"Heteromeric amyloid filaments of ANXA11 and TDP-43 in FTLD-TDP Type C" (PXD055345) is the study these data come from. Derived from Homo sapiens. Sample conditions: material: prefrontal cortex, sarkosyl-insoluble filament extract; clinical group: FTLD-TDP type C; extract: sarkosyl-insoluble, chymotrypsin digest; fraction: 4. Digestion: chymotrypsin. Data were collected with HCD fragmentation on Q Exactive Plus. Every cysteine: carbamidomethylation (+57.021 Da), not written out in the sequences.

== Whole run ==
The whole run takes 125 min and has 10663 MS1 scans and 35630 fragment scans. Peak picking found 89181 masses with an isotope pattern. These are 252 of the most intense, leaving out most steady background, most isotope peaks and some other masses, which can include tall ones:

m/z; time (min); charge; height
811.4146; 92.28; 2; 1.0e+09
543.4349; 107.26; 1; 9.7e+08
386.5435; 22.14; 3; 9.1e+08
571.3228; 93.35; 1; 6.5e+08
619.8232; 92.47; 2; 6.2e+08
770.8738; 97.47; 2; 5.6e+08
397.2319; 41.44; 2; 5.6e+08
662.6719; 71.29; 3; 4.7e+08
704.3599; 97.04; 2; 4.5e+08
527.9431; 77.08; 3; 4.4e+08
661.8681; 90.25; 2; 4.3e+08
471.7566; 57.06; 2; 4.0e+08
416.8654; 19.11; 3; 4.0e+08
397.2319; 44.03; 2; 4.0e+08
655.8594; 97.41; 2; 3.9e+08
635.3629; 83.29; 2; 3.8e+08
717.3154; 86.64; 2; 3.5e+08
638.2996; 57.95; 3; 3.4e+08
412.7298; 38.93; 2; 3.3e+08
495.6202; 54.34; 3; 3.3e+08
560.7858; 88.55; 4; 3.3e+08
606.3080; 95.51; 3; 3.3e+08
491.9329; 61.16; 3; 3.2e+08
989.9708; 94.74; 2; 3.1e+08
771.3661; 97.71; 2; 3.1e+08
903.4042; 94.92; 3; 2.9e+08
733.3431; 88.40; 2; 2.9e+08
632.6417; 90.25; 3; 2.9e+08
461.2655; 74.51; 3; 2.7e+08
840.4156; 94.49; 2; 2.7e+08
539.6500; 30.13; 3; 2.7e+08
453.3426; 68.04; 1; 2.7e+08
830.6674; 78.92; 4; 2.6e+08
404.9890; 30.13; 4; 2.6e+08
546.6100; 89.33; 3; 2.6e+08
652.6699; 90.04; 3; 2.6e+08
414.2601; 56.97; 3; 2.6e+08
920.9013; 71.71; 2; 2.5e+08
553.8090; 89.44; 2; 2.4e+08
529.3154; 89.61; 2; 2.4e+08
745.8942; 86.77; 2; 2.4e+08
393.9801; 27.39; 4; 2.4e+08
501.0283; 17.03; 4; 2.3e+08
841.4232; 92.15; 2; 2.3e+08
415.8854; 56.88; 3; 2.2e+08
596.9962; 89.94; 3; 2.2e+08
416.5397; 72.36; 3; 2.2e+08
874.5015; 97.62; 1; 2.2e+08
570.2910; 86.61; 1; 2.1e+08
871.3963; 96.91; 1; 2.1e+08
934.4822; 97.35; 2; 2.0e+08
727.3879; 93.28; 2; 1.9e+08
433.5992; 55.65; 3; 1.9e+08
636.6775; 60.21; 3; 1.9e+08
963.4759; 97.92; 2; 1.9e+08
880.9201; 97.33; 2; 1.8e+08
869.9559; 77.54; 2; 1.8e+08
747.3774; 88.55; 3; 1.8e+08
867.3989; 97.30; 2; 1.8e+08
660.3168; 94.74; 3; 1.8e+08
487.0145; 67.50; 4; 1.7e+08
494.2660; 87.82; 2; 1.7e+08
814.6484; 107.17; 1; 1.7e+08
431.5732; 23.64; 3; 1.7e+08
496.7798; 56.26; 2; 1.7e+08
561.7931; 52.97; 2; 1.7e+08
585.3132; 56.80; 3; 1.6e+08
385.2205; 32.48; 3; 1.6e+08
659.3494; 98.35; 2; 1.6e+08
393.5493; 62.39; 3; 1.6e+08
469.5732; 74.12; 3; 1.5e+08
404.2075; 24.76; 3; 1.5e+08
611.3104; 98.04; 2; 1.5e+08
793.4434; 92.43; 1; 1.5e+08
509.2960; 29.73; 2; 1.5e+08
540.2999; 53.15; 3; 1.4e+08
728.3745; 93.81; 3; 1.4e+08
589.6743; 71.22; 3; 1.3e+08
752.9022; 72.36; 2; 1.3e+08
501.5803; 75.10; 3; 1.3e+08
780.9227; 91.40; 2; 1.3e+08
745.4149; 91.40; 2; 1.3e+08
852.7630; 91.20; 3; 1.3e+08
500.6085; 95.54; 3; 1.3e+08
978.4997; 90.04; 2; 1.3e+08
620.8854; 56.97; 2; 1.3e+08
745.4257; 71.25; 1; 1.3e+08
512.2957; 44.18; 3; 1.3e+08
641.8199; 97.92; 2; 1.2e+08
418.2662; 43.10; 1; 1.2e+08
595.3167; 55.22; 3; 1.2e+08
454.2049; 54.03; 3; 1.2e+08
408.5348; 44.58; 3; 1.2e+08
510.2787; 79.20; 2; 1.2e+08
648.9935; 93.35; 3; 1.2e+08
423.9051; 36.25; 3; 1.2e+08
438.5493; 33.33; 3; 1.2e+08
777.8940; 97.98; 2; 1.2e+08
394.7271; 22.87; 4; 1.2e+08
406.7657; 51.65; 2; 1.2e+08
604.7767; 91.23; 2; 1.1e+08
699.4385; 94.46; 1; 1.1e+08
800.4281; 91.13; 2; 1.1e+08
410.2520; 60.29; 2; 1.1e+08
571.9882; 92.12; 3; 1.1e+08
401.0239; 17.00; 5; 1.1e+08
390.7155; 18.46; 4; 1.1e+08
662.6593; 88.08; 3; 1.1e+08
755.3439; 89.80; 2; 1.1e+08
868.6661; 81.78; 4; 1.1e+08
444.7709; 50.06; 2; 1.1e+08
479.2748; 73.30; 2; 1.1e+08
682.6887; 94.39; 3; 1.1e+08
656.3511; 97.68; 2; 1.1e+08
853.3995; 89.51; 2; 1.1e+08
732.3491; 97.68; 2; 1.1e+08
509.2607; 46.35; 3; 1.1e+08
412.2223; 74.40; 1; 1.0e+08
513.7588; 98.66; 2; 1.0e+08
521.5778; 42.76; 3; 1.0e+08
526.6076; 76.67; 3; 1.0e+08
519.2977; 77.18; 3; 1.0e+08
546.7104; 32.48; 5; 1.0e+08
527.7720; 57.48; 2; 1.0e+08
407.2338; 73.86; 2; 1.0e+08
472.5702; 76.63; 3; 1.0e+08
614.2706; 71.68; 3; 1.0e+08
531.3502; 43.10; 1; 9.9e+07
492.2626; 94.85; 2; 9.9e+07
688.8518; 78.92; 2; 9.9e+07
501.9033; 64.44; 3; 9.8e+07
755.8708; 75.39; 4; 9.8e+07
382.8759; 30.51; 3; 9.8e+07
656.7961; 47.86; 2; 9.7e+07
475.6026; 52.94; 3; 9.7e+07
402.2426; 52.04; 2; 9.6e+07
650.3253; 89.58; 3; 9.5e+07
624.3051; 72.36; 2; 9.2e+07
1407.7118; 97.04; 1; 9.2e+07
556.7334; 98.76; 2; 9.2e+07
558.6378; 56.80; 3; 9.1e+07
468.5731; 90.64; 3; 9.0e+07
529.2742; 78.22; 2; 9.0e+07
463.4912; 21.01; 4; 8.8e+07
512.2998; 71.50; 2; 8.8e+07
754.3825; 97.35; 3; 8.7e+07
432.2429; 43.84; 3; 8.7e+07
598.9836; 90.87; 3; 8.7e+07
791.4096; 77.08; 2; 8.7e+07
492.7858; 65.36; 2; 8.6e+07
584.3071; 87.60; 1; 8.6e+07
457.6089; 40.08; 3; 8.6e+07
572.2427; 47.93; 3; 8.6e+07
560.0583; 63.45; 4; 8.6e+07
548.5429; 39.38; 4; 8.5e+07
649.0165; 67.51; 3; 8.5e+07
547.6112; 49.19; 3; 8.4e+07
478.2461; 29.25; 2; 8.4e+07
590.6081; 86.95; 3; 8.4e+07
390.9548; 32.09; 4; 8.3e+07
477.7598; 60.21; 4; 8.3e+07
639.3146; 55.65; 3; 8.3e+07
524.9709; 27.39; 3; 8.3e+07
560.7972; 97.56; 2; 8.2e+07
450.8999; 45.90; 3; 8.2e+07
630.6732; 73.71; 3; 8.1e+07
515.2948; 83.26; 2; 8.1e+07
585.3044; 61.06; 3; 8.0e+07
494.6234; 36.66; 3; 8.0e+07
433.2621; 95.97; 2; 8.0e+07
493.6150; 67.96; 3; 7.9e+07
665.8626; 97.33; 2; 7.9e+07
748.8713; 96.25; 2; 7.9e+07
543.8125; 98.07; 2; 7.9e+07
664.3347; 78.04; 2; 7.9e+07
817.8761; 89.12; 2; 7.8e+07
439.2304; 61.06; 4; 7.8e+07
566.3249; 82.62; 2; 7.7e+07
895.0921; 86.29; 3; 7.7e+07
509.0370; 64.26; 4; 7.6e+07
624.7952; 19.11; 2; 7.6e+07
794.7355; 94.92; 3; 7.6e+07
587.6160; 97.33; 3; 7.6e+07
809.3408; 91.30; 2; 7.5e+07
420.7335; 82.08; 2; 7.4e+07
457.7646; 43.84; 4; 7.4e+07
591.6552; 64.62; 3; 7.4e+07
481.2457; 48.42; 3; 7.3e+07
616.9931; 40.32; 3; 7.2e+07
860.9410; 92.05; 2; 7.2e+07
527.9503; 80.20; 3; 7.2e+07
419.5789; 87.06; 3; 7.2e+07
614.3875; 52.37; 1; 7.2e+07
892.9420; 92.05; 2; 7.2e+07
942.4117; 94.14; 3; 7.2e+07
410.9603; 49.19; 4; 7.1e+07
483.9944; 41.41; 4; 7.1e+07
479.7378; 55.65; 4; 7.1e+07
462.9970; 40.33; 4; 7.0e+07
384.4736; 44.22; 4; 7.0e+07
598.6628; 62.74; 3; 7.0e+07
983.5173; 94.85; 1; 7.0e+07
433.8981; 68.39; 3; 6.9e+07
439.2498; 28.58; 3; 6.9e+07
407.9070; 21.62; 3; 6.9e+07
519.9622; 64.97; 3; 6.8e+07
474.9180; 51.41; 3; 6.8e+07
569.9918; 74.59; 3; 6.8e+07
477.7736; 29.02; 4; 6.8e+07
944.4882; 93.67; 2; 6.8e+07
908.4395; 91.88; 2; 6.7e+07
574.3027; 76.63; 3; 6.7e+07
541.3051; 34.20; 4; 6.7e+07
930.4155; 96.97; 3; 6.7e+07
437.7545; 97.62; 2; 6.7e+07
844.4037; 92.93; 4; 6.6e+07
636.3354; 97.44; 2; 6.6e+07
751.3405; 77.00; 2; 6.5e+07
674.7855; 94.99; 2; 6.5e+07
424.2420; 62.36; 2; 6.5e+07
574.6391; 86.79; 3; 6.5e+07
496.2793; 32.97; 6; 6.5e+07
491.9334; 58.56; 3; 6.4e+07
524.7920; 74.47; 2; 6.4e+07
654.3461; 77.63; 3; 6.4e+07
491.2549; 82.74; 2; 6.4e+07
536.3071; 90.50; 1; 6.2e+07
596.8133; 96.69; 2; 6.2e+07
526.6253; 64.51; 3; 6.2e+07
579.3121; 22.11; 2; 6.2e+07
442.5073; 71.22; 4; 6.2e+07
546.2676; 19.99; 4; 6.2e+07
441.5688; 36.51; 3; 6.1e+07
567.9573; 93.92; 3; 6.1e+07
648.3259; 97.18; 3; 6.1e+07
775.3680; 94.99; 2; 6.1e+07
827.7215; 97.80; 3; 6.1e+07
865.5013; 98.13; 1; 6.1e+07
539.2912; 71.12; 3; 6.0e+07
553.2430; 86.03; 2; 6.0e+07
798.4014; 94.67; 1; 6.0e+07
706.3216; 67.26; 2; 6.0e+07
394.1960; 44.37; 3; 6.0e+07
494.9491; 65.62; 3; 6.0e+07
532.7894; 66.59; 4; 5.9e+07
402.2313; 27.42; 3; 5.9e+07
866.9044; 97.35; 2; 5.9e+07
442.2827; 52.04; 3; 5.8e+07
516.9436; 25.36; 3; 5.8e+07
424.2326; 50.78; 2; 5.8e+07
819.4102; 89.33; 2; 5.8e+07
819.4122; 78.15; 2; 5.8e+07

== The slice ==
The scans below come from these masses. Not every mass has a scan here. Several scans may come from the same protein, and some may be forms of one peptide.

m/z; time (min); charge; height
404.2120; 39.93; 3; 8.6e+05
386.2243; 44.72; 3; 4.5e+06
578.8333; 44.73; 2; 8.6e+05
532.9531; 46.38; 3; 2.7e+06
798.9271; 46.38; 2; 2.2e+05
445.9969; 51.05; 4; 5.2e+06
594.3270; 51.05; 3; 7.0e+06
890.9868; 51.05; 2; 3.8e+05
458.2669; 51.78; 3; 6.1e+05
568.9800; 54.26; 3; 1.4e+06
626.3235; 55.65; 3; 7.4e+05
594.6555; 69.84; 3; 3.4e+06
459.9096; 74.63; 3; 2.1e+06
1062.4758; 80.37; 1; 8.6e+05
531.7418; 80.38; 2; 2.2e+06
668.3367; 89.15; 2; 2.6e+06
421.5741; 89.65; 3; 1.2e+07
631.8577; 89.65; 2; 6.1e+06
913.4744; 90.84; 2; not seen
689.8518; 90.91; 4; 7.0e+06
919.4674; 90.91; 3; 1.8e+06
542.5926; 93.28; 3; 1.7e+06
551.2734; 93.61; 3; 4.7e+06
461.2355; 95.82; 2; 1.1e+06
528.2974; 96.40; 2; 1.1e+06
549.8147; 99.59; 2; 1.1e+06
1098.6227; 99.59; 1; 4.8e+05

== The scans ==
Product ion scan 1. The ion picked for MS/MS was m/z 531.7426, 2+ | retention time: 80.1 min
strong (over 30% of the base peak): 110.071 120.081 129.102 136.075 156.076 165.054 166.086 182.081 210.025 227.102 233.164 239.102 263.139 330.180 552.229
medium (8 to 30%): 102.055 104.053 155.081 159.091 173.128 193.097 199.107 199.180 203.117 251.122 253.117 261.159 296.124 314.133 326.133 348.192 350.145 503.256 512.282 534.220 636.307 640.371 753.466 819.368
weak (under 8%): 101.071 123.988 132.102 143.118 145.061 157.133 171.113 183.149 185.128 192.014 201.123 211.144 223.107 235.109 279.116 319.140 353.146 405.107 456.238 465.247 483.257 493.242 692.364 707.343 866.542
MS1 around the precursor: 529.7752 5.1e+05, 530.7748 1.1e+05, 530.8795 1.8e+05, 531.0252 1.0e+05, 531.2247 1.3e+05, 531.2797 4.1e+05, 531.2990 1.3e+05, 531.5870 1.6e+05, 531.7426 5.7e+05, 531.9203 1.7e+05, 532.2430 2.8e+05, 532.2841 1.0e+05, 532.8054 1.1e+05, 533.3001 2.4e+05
Assigned peaks:
182.081: y1
239.102: y2
326.133: y3
552.229: y5
261.159: b2
348.192: b3
534.220: y5-H2O
330.180: b3-H2O
493.242: b4-H2O
233.164: a2
296.124: int. PES-H2O
314.133: int. PES
102.055: immonium E
120.081: immonium F
136.075: immonium Y
Interpretation: LFSYPESGY
Probability: 0.99
Other contenders: none
Source protein: V-type proton ATPase 116 kDa subunit a 1 (ATP6V0A1, Q93050)

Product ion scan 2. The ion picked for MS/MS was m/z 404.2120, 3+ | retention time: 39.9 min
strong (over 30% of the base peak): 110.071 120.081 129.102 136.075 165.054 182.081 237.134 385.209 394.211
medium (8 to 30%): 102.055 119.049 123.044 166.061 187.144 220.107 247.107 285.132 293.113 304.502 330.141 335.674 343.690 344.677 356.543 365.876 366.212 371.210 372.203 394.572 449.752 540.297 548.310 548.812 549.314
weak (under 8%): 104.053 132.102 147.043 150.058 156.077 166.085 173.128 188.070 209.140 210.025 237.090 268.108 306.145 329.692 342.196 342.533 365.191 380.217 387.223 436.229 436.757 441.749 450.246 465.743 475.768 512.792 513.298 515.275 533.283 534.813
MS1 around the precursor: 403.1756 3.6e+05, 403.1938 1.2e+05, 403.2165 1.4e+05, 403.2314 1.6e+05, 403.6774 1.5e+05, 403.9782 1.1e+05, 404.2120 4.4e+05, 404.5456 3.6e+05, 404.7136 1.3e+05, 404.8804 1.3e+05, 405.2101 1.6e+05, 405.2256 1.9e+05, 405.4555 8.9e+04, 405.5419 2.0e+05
Assigned peaks:
182.081: y1
237.134: b2
365.191: b3
436.229: b4
549.314: b5
343.690: b6^2
394.211: b7^2
515.275: b9^2
293.113: y2-H2O
385.209: b7-H2O^2
441.749: b8-H2O^2
209.140: a2
450.246: int. HQAI
102.055: immonium E
110.071: immonium H
136.075: immonium Y
Interpretation: VHQAIHTIEY
Probability: 0.99
Other contenders: none
Source protein: V-type proton ATPase 116 kDa subunit a 1 (ATP6V0A1, Q93050) (or a close relative)

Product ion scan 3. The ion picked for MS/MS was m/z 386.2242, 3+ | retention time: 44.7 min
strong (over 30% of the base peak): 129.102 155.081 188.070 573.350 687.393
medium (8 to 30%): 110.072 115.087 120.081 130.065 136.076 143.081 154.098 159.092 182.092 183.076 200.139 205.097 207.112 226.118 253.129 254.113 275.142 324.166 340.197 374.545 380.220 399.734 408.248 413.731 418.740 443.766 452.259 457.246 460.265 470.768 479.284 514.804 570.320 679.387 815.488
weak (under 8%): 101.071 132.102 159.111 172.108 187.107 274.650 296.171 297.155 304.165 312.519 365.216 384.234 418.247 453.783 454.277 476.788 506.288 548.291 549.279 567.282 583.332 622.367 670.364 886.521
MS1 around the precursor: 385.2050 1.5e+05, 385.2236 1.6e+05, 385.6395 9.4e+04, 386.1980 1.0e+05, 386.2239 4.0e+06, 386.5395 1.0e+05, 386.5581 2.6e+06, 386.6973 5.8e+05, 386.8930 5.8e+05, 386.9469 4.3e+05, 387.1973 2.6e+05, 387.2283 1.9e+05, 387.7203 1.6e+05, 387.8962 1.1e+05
Assigned peaks:
205.097: y1
304.165: y2
460.265: y3
573.350: y4
687.393: y5
815.488: y6
408.248: y6^2
886.521: y7
443.766: y7^2
479.284: y8^2
514.804: y9^2
476.788: b9^2
670.364: y5-NH3
399.734: y6-NH3^2
470.768: y8-NH3^2
506.288: y9-NH3^2
182.092: b2-H2O
183.076: b2-NH3
253.129: b3-H2O
254.113: b3-NH3
324.166: b4-H2O
452.259: b5-H2O
679.387: b7-H2O
340.197: b7-H2O^2
418.247: b8-H2O^2
418.740: b8-NH3^2
101.071: a1
172.108: a2
380.220: precursor-H2O^3
115.087: int. AA-CO
143.081: int. AA
200.139: int. AK
384.234: int. NIR
159.092: immonium W
Interpretation: QAAAKNIRVW
Probability: 0.99
Other contenders: none
Source protein: V-type proton ATPase 116 kDa subunit a 1 (ATP6V0A1, Q93050)

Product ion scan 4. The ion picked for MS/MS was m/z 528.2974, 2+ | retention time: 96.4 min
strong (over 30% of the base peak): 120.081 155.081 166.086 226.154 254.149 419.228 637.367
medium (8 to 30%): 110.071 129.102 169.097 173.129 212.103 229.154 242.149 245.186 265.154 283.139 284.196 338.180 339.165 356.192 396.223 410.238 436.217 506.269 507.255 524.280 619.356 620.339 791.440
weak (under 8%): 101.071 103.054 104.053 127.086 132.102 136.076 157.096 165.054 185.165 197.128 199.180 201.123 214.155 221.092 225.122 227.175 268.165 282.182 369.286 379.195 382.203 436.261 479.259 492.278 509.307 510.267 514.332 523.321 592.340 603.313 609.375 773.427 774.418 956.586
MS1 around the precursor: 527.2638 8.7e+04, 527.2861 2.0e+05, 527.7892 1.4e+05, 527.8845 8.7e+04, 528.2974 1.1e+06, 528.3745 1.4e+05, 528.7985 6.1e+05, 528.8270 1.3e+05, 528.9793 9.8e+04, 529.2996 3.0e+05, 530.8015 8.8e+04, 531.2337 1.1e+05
Assigned peaks:
166.086: y1
265.154: y2
419.228: y4
242.149: b2
356.192: b3
524.280: b5
637.367: b6
791.440: b8
225.122: b2-NH3
338.180: b3-H2O
339.165: b3-NH3
436.217: b4-NH3
506.269: b5-H2O
507.255: b5-NH3
619.356: b6-H2O
620.339: b6-NH3
773.427: b8-H2O
774.418: b8-NH3
101.071: a1
214.155: a2
127.086: int. PG-CO
129.102: int. GV-CO
155.081: int. PG
157.096: int. GV
169.097: int. PA
212.103: int. NP
254.149: int. PGV
268.165: int. LPG
282.182: int. PAL
283.139: int. NPA
396.223: int. LNPA
120.081: immonium F
Interpretation: QLNPALPGVF
Probability: 0.99
Other contenders: none
Source protein: V-type proton ATPase 116 kDa subunit a 1 (ATP6V0A1, Q93050)

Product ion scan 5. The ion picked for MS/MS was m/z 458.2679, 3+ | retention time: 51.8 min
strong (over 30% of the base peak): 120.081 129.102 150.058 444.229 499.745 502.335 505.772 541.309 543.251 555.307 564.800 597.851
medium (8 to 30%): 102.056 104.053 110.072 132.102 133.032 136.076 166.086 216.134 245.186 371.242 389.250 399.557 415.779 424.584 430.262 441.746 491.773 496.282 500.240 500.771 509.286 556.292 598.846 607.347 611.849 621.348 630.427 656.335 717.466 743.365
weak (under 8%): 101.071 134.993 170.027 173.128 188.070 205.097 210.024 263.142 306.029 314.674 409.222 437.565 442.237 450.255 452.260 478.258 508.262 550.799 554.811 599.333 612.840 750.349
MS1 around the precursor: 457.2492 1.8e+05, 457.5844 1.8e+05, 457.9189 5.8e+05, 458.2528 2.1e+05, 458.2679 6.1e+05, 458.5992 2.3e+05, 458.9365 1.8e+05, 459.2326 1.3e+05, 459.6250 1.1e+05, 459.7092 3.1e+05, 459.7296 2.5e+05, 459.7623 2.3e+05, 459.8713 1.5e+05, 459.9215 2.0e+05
Assigned peaks:
389.250: y3
502.335: y4
630.427: y5
717.466: y6
415.779: y7^2
543.251: b5
656.335: b6
743.365: b7
102.056: y1-H2O
371.242: y3-H2O
607.347: y10-NH3^2
452.260: precursor-H2O^3
Interpretation: AAREDLSKIIRT
Probability: 0.90
Other contenders: none
Source protein: Protein FAM98B (FAM98B, Q52LJ0)

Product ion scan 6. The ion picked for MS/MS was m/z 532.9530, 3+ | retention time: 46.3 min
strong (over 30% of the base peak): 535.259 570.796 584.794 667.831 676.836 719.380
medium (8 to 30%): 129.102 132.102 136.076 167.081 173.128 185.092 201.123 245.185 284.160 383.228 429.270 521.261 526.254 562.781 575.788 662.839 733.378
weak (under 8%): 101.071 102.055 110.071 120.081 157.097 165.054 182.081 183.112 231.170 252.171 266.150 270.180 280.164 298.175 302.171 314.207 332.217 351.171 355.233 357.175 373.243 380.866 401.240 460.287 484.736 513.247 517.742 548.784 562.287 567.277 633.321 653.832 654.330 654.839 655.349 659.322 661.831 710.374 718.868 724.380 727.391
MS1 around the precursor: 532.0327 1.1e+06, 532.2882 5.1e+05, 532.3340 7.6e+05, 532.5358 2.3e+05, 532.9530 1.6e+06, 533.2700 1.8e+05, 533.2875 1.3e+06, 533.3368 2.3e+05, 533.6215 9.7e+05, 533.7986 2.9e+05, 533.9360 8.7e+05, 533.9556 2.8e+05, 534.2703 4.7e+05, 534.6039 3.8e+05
Assigned peaks:
132.102: y1
245.185: y2
332.217: y3
429.270: y4
484.736: b9^2
535.259: b10^2
584.794: b11^2
633.321: b12^2
676.836: b13^2
733.378: b14^2
314.207: y3-H2O
526.254: b10-H2O^2
575.788: b11-H2O^2
667.831: b13-H2O^2
157.097: int. PS-CO
167.081: int. PS-H2O
173.128: int. TV-CO
183.112: int. TV-H2O
185.092: int. PS
201.123: int. TV
266.150: int. VPS-H2O
280.164: int. TVP-H2O
284.160: int. VPS
298.175: int. TVP
102.055: immonium E
110.071: immonium H
Interpretation: RRGTEHSGSTVPSIL
Probability: 0.90
Other contenders: none
Source protein: V-type proton ATPase 116 kDa subunit a 1 (ATP6V0A1, Q93050)

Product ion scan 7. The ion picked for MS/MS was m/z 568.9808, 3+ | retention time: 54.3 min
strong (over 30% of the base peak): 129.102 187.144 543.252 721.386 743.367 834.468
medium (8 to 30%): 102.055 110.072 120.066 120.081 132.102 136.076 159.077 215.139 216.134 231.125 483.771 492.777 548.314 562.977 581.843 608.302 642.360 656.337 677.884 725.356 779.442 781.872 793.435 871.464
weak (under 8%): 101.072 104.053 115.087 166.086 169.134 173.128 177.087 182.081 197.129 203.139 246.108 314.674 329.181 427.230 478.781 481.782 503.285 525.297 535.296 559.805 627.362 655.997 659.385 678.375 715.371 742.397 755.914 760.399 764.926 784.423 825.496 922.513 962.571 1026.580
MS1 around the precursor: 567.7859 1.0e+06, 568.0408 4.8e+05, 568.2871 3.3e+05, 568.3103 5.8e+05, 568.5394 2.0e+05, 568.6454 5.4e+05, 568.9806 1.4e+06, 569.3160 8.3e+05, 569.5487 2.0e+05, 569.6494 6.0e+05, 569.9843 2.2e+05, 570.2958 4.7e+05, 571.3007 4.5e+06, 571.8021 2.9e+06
Against scan 5, this peptide measures about 332.14 Da heavier. The peaks in common include scan 5's b5, b6 and b7. Moved by the same mass, divided by the ion's charge: scan 5's y3 to 721.386 (y7 here), y4 to 834.468 (y8 here), y5 to 962.571 (y9 here), y7^2 to 581.843 (y11^2 here).
Assigned peaks:
120.066: y1
177.087: y2
608.302: y6
721.386: y7
834.468: y8
962.571: y9
481.782: y9^2
525.297: y10^2
581.843: y11^2
543.252: b5
656.337: b6
743.367: b7
871.464: b8
492.777: b9^2
627.362: b11^2
677.884: b12^2
764.926: b14^2
793.435: b15^2
102.055: y1-H2O
159.077: y2-H2O
246.108: y3-H2O
725.356: b7-H2O
427.230: b8-H2O^2
483.771: b9-H2O^2
755.914: b14-H2O^2
784.423: b15-H2O^2
115.087: a2
715.371: a7
562.977: precursor-H2O^3
216.134: int. SK
Interpretation: AAREDLSKIIRTSSGT
Probability: 0.99
Other contenders: none
Source protein: Protein FAM98B (FAM98B, Q52LJ0)

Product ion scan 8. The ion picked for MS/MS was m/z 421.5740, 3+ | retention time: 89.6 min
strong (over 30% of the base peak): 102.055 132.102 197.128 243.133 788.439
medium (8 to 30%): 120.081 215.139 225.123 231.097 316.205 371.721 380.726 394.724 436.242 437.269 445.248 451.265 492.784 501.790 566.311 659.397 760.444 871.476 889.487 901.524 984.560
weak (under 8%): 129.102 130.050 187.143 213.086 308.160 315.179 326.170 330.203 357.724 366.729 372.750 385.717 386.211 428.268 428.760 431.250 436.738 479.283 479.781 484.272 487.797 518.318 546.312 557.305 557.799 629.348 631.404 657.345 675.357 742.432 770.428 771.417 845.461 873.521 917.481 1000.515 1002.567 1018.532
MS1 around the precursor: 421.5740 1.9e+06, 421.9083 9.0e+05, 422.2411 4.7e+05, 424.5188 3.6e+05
Assigned peaks:
132.102: y1
546.312: b4
659.397: b5
330.203: b5^2
788.439: b6
394.724: b6^2
901.524: b7
451.265: b7^2
1002.567: b8
501.790: b8^2
566.311: b9^2
243.133: y2-H2O
770.428: b6-H2O
771.417: b6-NH3
385.717: b6-H2O^2
386.211: b6-NH3^2
984.560: b8-H2O
492.784: b8-H2O^2
557.305: b9-H2O^2
557.799: b9-NH3^2
518.318: a4
631.404: a5
760.444: a6
187.143: int. LT-CO
197.128: int. LT-H2O
213.086: int. TE-H2O
215.139: int. LT
231.097: int. TE
102.055: immonium E
120.081: immonium F
Interpretation: KRNFLELTEL
Probability: 0.99
Other contenders: none
Source protein: V-type proton ATPase 116 kDa subunit a 1 (ATP6V0A1, Q93050)

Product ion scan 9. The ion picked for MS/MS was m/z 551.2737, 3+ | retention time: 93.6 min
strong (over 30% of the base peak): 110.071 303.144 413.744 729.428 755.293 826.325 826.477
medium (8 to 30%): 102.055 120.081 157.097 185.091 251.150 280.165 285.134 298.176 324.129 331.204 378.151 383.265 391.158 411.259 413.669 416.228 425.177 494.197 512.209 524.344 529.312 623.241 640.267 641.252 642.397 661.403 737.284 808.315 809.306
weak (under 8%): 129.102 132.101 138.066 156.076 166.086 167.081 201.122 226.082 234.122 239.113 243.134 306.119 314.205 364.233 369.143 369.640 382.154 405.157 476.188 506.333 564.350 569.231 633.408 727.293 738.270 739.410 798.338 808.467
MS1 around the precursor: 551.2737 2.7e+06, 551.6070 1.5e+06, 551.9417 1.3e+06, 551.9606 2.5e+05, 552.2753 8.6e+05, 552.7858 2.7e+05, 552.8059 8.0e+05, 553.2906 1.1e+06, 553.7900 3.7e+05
Assigned peaks:
166.086: y1
303.144: y2
416.228: y3
529.312: y4
642.397: y5
729.428: y6
826.477: y7
413.744: y7^2
324.129: b3
425.177: b4
512.209: b5
641.252: b6
755.293: b7
378.151: b7^2
826.325: b8
413.669: b8^2
285.134: y2-H2O
808.467: y7-H2O
306.119: b3-H2O
494.197: b5-H2O
623.241: b6-H2O
737.284: b7-H2O
738.270: b7-NH3
369.143: b7-H2O^2
369.640: b7-NH3^2
808.315: b8-H2O
809.306: b8-NH3
405.157: b8-NH3^2
798.338: a8
157.097: int. PS-CO
167.081: int. PS-H2O
185.091: int. PS
201.122: int. SL
239.113: int. HT
251.150: int. IH
280.165: int. PSL-H2O
298.176: int. PSL
314.205: int. SLL
364.233: int. LIH
411.259: int. PSLL
524.344: int. PSLLI
661.403: int. PSLLIH
102.055: immonium E
110.071: immonium H
120.081: immonium F
Interpretation: DAHTSENAPSLLIHF
Probability: 0.99
Other contenders: none
Source protein: V-type proton ATPase 116 kDa subunit a 1 (ATP6V0A1, Q93050)

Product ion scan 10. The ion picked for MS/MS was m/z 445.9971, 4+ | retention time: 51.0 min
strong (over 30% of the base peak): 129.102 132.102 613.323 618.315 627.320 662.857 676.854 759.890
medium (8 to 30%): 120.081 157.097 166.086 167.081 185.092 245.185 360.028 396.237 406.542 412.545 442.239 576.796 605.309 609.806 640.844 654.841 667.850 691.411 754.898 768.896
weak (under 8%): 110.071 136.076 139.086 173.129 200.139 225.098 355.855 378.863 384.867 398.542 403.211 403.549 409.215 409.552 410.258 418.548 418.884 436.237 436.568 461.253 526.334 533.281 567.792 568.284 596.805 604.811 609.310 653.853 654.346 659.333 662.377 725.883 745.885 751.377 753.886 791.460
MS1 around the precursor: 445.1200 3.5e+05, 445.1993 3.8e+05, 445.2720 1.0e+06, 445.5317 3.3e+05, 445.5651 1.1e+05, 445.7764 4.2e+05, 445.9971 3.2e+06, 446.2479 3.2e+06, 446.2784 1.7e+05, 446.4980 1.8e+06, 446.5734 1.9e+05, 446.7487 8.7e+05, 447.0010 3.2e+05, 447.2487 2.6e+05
Compared with scan 6, the neutral mass is about 184.12 Da heavier. The peaks in common include that scan's y1 and y2. Shifted by that mass, divided by the ion's charge: scan 6's b9^2 to 576.796 (b11^2 here), b10^2 to 627.320 (b12^2 here), b11^2 to 676.854 (b13^2 here), b13^2 to 768.896 (b15^2 here).
Assigned peaks:
132.102: y1
245.185: y2
461.253: b8^2
533.281: b10^2
355.855: b10^3
576.796: b11^2
384.867: b11^3
627.320: b12^2
418.548: b12^3
676.854: b13^2
768.896: b15^2
605.309: y12-H2O^2
567.792: b11-H2O^2
568.284: b11-NH3^2
618.315: b12-H2O^2
667.850: b13-H2O^2
759.890: b15-H2O^2
157.097: int. PS-CO
167.081: int. PS-H2O
185.092: int. PS
225.098: int. HS
110.071: immonium H
418.884: b12^3+i
Interpretation: ALRRGTEHSGSTVPSIL
Probability: 0.90
Other contenders: none
Source protein: V-type proton ATPase 116 kDa subunit a 1 (ATP6V0A1, Q93050)

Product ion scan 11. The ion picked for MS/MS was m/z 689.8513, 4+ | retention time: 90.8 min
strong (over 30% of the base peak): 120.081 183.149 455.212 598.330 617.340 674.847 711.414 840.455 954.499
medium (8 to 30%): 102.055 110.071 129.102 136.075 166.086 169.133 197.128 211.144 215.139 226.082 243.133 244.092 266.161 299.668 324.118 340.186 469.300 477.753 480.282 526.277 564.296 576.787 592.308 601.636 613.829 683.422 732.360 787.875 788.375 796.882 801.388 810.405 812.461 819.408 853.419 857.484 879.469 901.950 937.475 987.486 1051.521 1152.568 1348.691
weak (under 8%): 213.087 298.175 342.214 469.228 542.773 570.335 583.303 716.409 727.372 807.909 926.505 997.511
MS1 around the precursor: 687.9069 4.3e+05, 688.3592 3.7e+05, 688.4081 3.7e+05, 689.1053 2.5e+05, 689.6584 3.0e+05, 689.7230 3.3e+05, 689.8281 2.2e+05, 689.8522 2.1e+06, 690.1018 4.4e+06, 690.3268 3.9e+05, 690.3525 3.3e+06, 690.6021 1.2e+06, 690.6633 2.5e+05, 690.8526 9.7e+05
Assigned peaks:
166.086: y1
480.282: y4
617.340: y5
716.409: y6
879.469: y7
1051.521: y9
1152.568: y10
576.787: y10^2
1348.691: y12
674.847: y12^2
732.360: y13^2
796.882: y14^2
853.419: y15^2
901.950: y16^2
601.636: y16^3
598.330: b5
299.668: b5^2
711.414: b6
840.455: b7
954.499: b8
477.753: b8^2
526.277: b9^2
787.875: y14-H2O^2
788.375: y14-NH3^2
937.475: b8-NH3
570.335: a5
683.422: a6
812.461: a7
926.505: a8
169.133: int. PV-CO
183.149: int. PL-CO
197.128: int. PV
211.144: int. PL
213.087: int. DP
215.139: int. EI-CO
226.082: int. EN-H2O
243.133: int. EI
244.092: int. EN
266.161: int. HK
298.175: int. PVT
340.186: int. PLE
455.212: int. PLED
102.055: immonium E
110.071: immonium H
120.081: immonium F
136.075: immonium Y
Interpretation: LRQAEIENPLEDPVTGDYVHKSVF
Probability: 0.99
Other contenders: none
Source protein: V-type proton ATPase 116 kDa subunit a 1 (ATP6V0A1, Q93050)

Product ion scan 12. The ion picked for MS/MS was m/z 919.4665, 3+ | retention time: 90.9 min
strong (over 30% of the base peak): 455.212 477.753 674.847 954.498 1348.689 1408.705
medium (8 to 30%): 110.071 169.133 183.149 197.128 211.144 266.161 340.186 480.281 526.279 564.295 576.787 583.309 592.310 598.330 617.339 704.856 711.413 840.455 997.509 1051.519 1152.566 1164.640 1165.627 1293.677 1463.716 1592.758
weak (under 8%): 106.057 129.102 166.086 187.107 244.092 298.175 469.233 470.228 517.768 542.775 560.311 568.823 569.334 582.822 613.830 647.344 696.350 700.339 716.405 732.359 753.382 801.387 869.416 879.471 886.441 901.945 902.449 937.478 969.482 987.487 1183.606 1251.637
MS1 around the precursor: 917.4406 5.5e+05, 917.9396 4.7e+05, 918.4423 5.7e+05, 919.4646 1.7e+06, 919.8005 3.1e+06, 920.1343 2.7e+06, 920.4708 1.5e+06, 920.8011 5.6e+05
The same neutral mass as scan 11, in a different charge state and at about the same time. Recurring here: scan 11's y7, y9, y10, y10^2, y12, y12^2, y13^2 and y16^2.
Assigned peaks:
166.086: y1
480.281: y4
617.339: y5
716.405: y6
879.471: y7
1051.519: y9
1152.566: y10
576.787: y10^2
1251.637: y11
1348.689: y12
674.847: y12^2
1463.716: y13
732.359: y13^2
1592.758: y14
901.945: y16^2
598.330: b5
711.413: b6
840.455: b7
954.498: b8
477.753: b8^2
526.279: b9^2
1164.640: b10
582.822: b10^2
1293.677: b11
647.344: b11^2
1408.705: b12
704.856: b12^2
753.382: b13^2
937.478: b8-NH3
517.768: b9-NH3^2
696.350: b12-NH3^2
169.133: int. PV-CO
183.149: int. PL-CO
187.107: int. SV
197.128: int. PV
211.144: int. PL
244.092: int. EN
266.161: int. HK
298.175: int. PVT
340.186: int. PLE
455.212: int. PLED
110.071: immonium H
902.449: y16^2+i
Interpretation: LRQAEIENPLEDPVTGDYVHKSVF
Probability: 0.99
Other contenders: none
Source protein: V-type proton ATPase 116 kDa subunit a 1 (ATP6V0A1, Q93050)

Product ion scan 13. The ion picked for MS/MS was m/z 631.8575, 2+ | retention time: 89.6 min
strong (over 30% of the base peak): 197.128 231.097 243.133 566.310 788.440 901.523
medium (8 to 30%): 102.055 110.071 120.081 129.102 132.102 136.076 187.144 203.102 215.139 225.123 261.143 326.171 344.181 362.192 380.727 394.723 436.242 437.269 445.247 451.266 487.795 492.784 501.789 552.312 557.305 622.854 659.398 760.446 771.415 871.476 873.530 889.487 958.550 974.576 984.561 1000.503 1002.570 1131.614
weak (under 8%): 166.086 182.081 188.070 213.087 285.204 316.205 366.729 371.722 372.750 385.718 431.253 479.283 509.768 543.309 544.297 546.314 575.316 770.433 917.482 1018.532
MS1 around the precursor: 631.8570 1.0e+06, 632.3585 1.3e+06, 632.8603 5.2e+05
The same neutral mass as scan 8, at another charge and at about the same time. Recurring here: scan 8's b6, b6^2, b7, b7^2, b8, b8^2, b9^2 and y1.
Assigned peaks:
132.102: y1
261.143: y2
362.192: y3
285.204: b2
546.314: b4
659.398: b5
788.440: b6
394.723: b6^2
901.523: b7
451.266: b7^2
1002.570: b8
501.789: b8^2
1131.614: b9
566.310: b9^2
243.133: y2-H2O
344.181: y3-H2O
770.433: b6-H2O
771.415: b6-NH3
385.718: b6-H2O^2
984.561: b8-H2O
492.784: b8-H2O^2
557.305: b9-H2O^2
760.446: a6
873.530: a7
974.576: a8
622.854: precursor-H2O^2
187.144: int. LT-CO
197.128: int. LT-H2O
203.102: int. TE-CO
213.087: int. TE-H2O
215.139: int. LT
231.097: int. TE
102.055: immonium E
120.081: immonium F
Interpretation: KRNFLELTEL
Probability: 0.99
Other contenders: none
Source protein: V-type proton ATPase 116 kDa subunit a 1 (ATP6V0A1, Q93050)

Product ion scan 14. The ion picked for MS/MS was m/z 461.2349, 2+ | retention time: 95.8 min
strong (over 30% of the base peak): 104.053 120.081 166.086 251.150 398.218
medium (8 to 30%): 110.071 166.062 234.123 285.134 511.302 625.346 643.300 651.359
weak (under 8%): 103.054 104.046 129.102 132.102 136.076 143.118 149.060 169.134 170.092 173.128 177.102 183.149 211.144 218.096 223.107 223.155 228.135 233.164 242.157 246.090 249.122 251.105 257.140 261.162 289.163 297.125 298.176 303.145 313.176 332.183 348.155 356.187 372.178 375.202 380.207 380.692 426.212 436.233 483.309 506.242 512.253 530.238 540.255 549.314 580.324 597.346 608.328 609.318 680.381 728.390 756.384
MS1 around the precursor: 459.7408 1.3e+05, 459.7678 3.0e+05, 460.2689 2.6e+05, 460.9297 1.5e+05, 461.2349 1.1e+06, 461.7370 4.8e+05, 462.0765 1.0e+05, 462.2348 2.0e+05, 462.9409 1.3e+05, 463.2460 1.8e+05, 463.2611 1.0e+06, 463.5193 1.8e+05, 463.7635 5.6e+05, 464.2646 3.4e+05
Assigned peaks:
166.086: y1
297.125: y2
251.150: b2
398.218: b3
511.302: b4
625.346: b5
313.176: b5^2
756.384: b6
506.242: y4-H2O
380.207: b3-H2O
223.155: a2
483.309: a4
597.346: a5
728.390: a6
218.096: int. NM-CO
228.135: int. IN
246.090: int. NM
257.140: int. HF-CO
285.134: int. HF
375.202: int. FIN
104.053: immonium M
110.071: immonium H
120.081: immonium F
Interpretation: IHFINMF
Probability: 0.98
Other contenders: none
Source protein: V-type proton ATPase 116 kDa subunit a 1 (ATP6V0A1, Q93050) (or a close relative)

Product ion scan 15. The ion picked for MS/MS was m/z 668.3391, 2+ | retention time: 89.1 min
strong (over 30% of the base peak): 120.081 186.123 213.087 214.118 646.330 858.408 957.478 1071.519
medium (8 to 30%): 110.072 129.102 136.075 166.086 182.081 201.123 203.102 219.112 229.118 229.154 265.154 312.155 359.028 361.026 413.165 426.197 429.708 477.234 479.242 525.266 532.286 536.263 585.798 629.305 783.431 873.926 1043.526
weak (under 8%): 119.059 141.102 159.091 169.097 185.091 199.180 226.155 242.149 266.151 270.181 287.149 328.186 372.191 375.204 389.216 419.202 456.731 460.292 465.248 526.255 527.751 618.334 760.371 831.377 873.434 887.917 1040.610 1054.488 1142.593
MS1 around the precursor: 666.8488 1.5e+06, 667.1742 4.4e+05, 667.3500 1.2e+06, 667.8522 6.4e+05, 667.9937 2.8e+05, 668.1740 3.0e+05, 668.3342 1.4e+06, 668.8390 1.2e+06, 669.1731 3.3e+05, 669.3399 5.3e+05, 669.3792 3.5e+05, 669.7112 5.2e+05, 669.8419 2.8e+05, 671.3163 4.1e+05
Assigned peaks:
166.086: y1
265.154: y2
419.202: b3
532.286: b4
646.330: b5
372.191: b6^2
858.408: b7
429.708: b7^2
957.478: b8
479.242: b8^2
1071.519: b9
536.263: b9^2
585.798: b10^2
287.149: b2-NH3
629.305: b5-NH3
1054.488: b9-NH3
527.751: b9-NH3^2
618.334: a5
1043.526: a9
185.091: int. PD-CO
186.123: int. VN-CO
201.123: int. DL-CO
213.087: int. PD
214.118: int. VN
229.118: int. DL
312.155: int. PDV
426.197: int. NPDV
525.266: int. PDVNV
120.081: immonium F
Interpretation: FRDLNPDVNVF
Probability: 0.99
Other contenders: none
Source protein: V-type proton ATPase 116 kDa subunit a 1 (ATP6V0A1, Q93050)

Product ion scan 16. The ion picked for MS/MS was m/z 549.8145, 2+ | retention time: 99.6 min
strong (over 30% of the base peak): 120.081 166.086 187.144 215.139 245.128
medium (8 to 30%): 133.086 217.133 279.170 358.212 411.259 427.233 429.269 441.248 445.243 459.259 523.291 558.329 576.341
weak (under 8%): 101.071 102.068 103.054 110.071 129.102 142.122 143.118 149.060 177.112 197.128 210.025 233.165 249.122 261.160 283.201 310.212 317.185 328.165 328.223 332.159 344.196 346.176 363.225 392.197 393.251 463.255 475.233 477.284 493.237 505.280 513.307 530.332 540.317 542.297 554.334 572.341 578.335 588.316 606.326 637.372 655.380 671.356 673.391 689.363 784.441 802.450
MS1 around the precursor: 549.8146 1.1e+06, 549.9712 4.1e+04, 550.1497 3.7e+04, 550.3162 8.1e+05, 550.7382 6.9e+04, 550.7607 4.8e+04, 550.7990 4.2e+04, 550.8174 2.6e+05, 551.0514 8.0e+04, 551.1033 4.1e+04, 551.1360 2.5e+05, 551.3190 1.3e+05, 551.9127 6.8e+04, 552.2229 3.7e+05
Assigned peaks:
166.086: y1
279.170: y2
523.291: y4
215.139: b2
328.223: b3
429.269: b4
576.341: b5
673.391: b6
261.160: y2-H2O
505.280: y4-H2O
197.128: b2-H2O
310.212: b3-H2O
411.259: b4-H2O
558.329: b5-H2O
655.380: b6-H2O
802.450: b7-H2O
187.144: a2
217.133: int. FP-CO
245.128: int. FP
249.122: int. TF
328.165: int. TFP-H2O
346.176: int. TFP
358.212: int. PFL
392.197: int. FPF
459.259: int. ITFP
120.081: immonium F
Interpretation: TIITFPFLF
Probability: 0.99
Other contenders: none
Source protein: V-type proton ATPase 116 kDa subunit a 1 (ATP6V0A1, Q93050) (or a close relative)

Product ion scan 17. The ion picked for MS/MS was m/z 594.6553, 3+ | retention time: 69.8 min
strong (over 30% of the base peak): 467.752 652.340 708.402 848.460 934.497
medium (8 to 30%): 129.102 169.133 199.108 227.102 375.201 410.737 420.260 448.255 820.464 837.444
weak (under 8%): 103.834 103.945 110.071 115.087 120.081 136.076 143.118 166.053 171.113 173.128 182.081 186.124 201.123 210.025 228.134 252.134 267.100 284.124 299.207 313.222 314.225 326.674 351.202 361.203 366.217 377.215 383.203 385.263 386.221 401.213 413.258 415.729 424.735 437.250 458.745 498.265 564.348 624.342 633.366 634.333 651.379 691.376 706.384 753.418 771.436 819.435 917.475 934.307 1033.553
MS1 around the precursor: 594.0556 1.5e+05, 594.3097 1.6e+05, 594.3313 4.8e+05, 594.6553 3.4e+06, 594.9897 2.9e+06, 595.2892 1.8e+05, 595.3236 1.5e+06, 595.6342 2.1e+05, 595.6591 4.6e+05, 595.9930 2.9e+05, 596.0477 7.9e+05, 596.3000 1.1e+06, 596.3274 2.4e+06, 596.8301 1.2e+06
Assigned peaks:
182.081: y1
564.348: y4
651.379: y5
708.402: y6
837.444: y7
934.497: y8
467.752: y8^2
691.376: y13^2
186.124: b2
401.213: b5
498.265: b6
652.340: b8
326.674: b8^2
375.201: b9^2
848.460: b10
424.735: b10^2
633.366: y5-H2O
819.435: y7-H2O
917.475: y8-NH3
458.745: y8-H2O^2
383.203: b5-H2O
634.333: b8-H2O
415.729: b10-H2O^2
624.342: a8
820.464: a10
173.128: int. SI-CO
199.108: int. PE-CO
201.123: int. SI
227.102: int. PE
252.134: int. PPG
284.124: int. PEG
351.202: int. PGPV
448.255: int. PPGPV
136.076: immonium Y
Interpretation: GKGSAPPGPVPEGSIRIY
Probability: 0.99
Other contenders: none
Source protein: Glutathione S-transferase omega-1 (GSTO1, P78417)

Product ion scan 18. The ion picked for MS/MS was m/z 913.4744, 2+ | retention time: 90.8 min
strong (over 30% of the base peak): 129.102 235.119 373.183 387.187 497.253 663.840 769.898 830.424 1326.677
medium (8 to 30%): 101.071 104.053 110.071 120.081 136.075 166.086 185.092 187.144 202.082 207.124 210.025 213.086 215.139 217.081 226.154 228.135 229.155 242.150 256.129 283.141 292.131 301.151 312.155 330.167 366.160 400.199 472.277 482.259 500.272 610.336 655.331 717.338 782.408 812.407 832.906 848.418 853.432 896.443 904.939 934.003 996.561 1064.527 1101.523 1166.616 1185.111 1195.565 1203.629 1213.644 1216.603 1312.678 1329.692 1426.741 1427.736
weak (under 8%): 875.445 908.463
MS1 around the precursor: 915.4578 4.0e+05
Assigned peaks:
400.199: y3
497.253: y4
610.336: y5
812.407: y7
1101.523: y10
1326.677: y12
663.840: y12^2
217.081: b2
330.167: b3
387.187: b4
500.272: b5
1216.603: b12
1329.692: b13
1426.741: b14
782.408: b15^2
655.331: y12-NH3^2
312.155: b3-H2O
482.259: b5-H2O
1312.678: b13-NH3
472.277: a5
366.160: int. PHM
104.053: immonium M
110.071: immonium H
1427.736: b14+i
Interpretation: DTLGIPKSTTSDIPHML
Probability: 0.99
Other contenders: none
Source protein: Protein FAM98B (FAM98B, Q52LJ0)

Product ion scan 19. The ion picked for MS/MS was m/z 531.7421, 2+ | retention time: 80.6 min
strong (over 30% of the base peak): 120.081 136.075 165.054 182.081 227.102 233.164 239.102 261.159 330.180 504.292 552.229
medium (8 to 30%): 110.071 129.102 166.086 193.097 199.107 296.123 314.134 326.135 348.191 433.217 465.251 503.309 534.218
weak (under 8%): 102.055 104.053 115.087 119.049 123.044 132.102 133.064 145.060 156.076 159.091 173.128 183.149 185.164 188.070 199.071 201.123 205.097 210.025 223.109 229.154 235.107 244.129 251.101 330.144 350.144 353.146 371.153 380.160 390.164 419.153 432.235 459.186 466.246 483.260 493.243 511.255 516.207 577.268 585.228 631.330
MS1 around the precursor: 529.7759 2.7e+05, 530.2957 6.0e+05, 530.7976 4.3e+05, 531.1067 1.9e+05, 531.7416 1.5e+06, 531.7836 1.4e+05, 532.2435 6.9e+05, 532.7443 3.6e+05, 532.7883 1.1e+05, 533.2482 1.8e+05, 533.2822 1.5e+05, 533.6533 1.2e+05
The same precursor as scan 1. Shared peaks include that scan's b2, b3, y1, y2, y3 and y5.
Assigned peaks:
182.081: y1
239.102: y2
326.135: y3
552.229: y5
261.159: b2
348.191: b3
511.255: b4
534.218: y5-H2O
330.180: b3-H2O
493.243: b4-H2O
233.164: a2
483.260: a4
145.060: int. SG
199.107: int. PE-CO
223.109: int. SY-CO
227.102: int. PE
235.107: int. FS
251.101: int. SY
296.123: int. PES-H2O
314.134: int. PES
371.153: int. PESG
390.164: int. YPE
102.055: immonium E
120.081: immonium F
136.075: immonium Y
Interpretation: LFSYPESGY
Probability: 0.99
Other contenders: none
Source protein: V-type proton ATPase 116 kDa subunit a 1 (ATP6V0A1, Q93050)

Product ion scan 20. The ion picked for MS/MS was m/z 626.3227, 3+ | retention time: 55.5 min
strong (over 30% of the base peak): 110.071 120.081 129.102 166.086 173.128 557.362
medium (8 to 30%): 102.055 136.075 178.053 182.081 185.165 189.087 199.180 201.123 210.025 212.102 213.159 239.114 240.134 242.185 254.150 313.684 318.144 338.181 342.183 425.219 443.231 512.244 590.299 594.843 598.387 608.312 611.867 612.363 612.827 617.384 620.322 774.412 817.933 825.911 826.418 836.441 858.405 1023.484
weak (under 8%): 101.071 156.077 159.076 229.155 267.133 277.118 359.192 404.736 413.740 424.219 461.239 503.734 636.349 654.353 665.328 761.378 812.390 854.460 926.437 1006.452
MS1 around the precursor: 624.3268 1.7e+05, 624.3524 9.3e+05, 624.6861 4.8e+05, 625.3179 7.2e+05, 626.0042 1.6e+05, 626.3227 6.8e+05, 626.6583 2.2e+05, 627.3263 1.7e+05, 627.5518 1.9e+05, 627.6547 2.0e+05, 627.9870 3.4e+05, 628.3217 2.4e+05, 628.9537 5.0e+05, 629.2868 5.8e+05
Assigned peaks:
166.086: y1
665.328: y5
812.390: y6
926.437: y7
1023.484: y8
512.244: y8^2
201.123: b2
338.181: b3
654.353: b6
854.460: b8
277.118: y2-H2O
1006.452: y8-NH3
503.734: y8-NH3^2
761.378: y13-H2O^2
636.349: b6-H2O
173.128: a2
620.322: precursor-H2O^3
101.071: immonium Q
102.055: immonium E
110.071: immonium H
120.081: immonium F
Interpretation: TVHTKSSLPNFKQNEF
Probability: 0.99
Other contenders: none
Source protein: Sorting nexin-6 (SNX6, Q9UNH7)

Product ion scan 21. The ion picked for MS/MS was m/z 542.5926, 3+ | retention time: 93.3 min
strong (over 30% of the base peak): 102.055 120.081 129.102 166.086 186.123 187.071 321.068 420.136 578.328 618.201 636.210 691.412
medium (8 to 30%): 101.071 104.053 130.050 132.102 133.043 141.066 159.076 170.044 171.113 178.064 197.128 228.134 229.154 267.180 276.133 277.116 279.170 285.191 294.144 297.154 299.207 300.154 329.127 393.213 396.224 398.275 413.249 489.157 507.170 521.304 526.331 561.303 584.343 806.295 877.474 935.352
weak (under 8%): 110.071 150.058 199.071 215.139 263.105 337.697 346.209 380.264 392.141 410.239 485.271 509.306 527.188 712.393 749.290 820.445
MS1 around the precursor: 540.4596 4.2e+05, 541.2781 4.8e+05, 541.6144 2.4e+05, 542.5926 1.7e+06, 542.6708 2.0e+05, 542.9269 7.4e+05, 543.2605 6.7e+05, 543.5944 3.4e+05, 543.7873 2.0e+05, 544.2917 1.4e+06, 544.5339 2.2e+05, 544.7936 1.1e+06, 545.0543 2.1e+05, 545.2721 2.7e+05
Assigned peaks:
166.086: y1
294.144: y2
393.213: y3
521.304: y4
578.328: y5
691.412: y6
346.209: y6^2
877.474: y8
321.068: b2
420.136: b3
507.170: b4
636.210: b5
749.290: b6
935.352: b8
276.133: y2-H2O
277.116: y2-NH3
561.303: y5-NH3
337.697: y6-NH3^2
489.157: b4-H2O
618.201: b5-H2O
133.043: a1
392.141: a3
159.076: int. GE-CO
171.113: int. LG
186.123: int. GK
187.071: int. GE
228.134: int. VQ
285.191: int. GKV
299.207: int. LGK
300.154: int. ELG
398.275: int. LGKV
413.249: int. GKVQ
101.071: immonium Q
102.055: immonium E
120.081: immonium F
Interpretation: CCVSELGELGKVQF
Probability: 0.99
Other contenders: none
Source protein: V-type proton ATPase 116 kDa subunit a 1 (ATP6V0A1, Q93050)

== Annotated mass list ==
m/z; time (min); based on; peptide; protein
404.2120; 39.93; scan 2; VHQAIHTIEY; ATP6V0A1 (or a close relative)
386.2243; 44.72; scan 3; QAAAKNIRVW; ATP6V0A1
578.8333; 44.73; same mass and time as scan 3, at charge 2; QAAAKNIRVW; ATP6V0A1
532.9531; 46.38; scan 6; RRGTEHSGSTVPSIL; ATP6V0A1
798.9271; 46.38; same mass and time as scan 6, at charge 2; RRGTEHSGSTVPSIL; ATP6V0A1
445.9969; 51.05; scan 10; ALRRGTEHSGSTVPSIL; ATP6V0A1
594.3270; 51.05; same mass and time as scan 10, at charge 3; ALRRGTEHSGSTVPSIL; ATP6V0A1
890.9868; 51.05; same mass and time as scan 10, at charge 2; ALRRGTEHSGSTVPSIL; ATP6V0A1
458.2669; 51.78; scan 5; AAREDLSKIIRT; FAM98B
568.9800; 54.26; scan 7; AAREDLSKIIRTSSGT; FAM98B
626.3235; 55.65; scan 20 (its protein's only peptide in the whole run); TVHTKSSLPNFKQNEF; SNX6 (rests on one peptide)
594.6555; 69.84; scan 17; GKGSAPPGPVPEGSIRIY; GSTO1
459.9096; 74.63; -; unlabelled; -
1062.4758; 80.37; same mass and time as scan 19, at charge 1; LFSYPESGY; ATP6V0A1
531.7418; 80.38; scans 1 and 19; LFSYPESGY; ATP6V0A1
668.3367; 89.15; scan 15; FRDLNPDVNVF; ATP6V0A1
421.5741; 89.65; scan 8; KRNFLELTEL; ATP6V0A1
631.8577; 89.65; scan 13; KRNFLELTEL; ATP6V0A1
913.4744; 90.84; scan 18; DTLGIPKSTTSDIPHML; FAM98B
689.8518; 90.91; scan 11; LRQAEIENPLEDPVTGDYVHKSVF; ATP6V0A1
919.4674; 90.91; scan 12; LRQAEIENPLEDPVTGDYVHKSVF; ATP6V0A1
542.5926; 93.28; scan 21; CCVSELGELGKVQF; ATP6V0A1
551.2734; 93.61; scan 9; DAHTSENAPSLLIHF; ATP6V0A1
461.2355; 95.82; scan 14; IHFINMF; ATP6V0A1 (or a close relative)
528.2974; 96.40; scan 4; QLNPALPGVF; ATP6V0A1
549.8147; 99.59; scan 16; TIITFPFLF; ATP6V0A1 (or a close relative)
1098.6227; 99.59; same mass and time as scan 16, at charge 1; TIITFPFLF; ATP6V0A1 (or a close relative)

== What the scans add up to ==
- Scans 1, 2, 3, 4, 6, 8, 9, 10, 11, 12, 13, 14, 15, 16, 19 and 21: 13 peptides of V-type proton ATPase 116 kDa subunit a 1 (ATP6V0A1, Q93050). These scans cover residues 24-47, 119-128, 197-220, 284-293, 336-352, 395-403, 501-510, 598-625 and 718-727 of its 837 residues. 3 of the peptides could also come from a close relative.
- Scans 5, 7 and 18: 3 peptides of Protein FAM98B (FAM98B, Q52LJ0). These scans cover residues 155-171 and 273-288 of its 433 residues.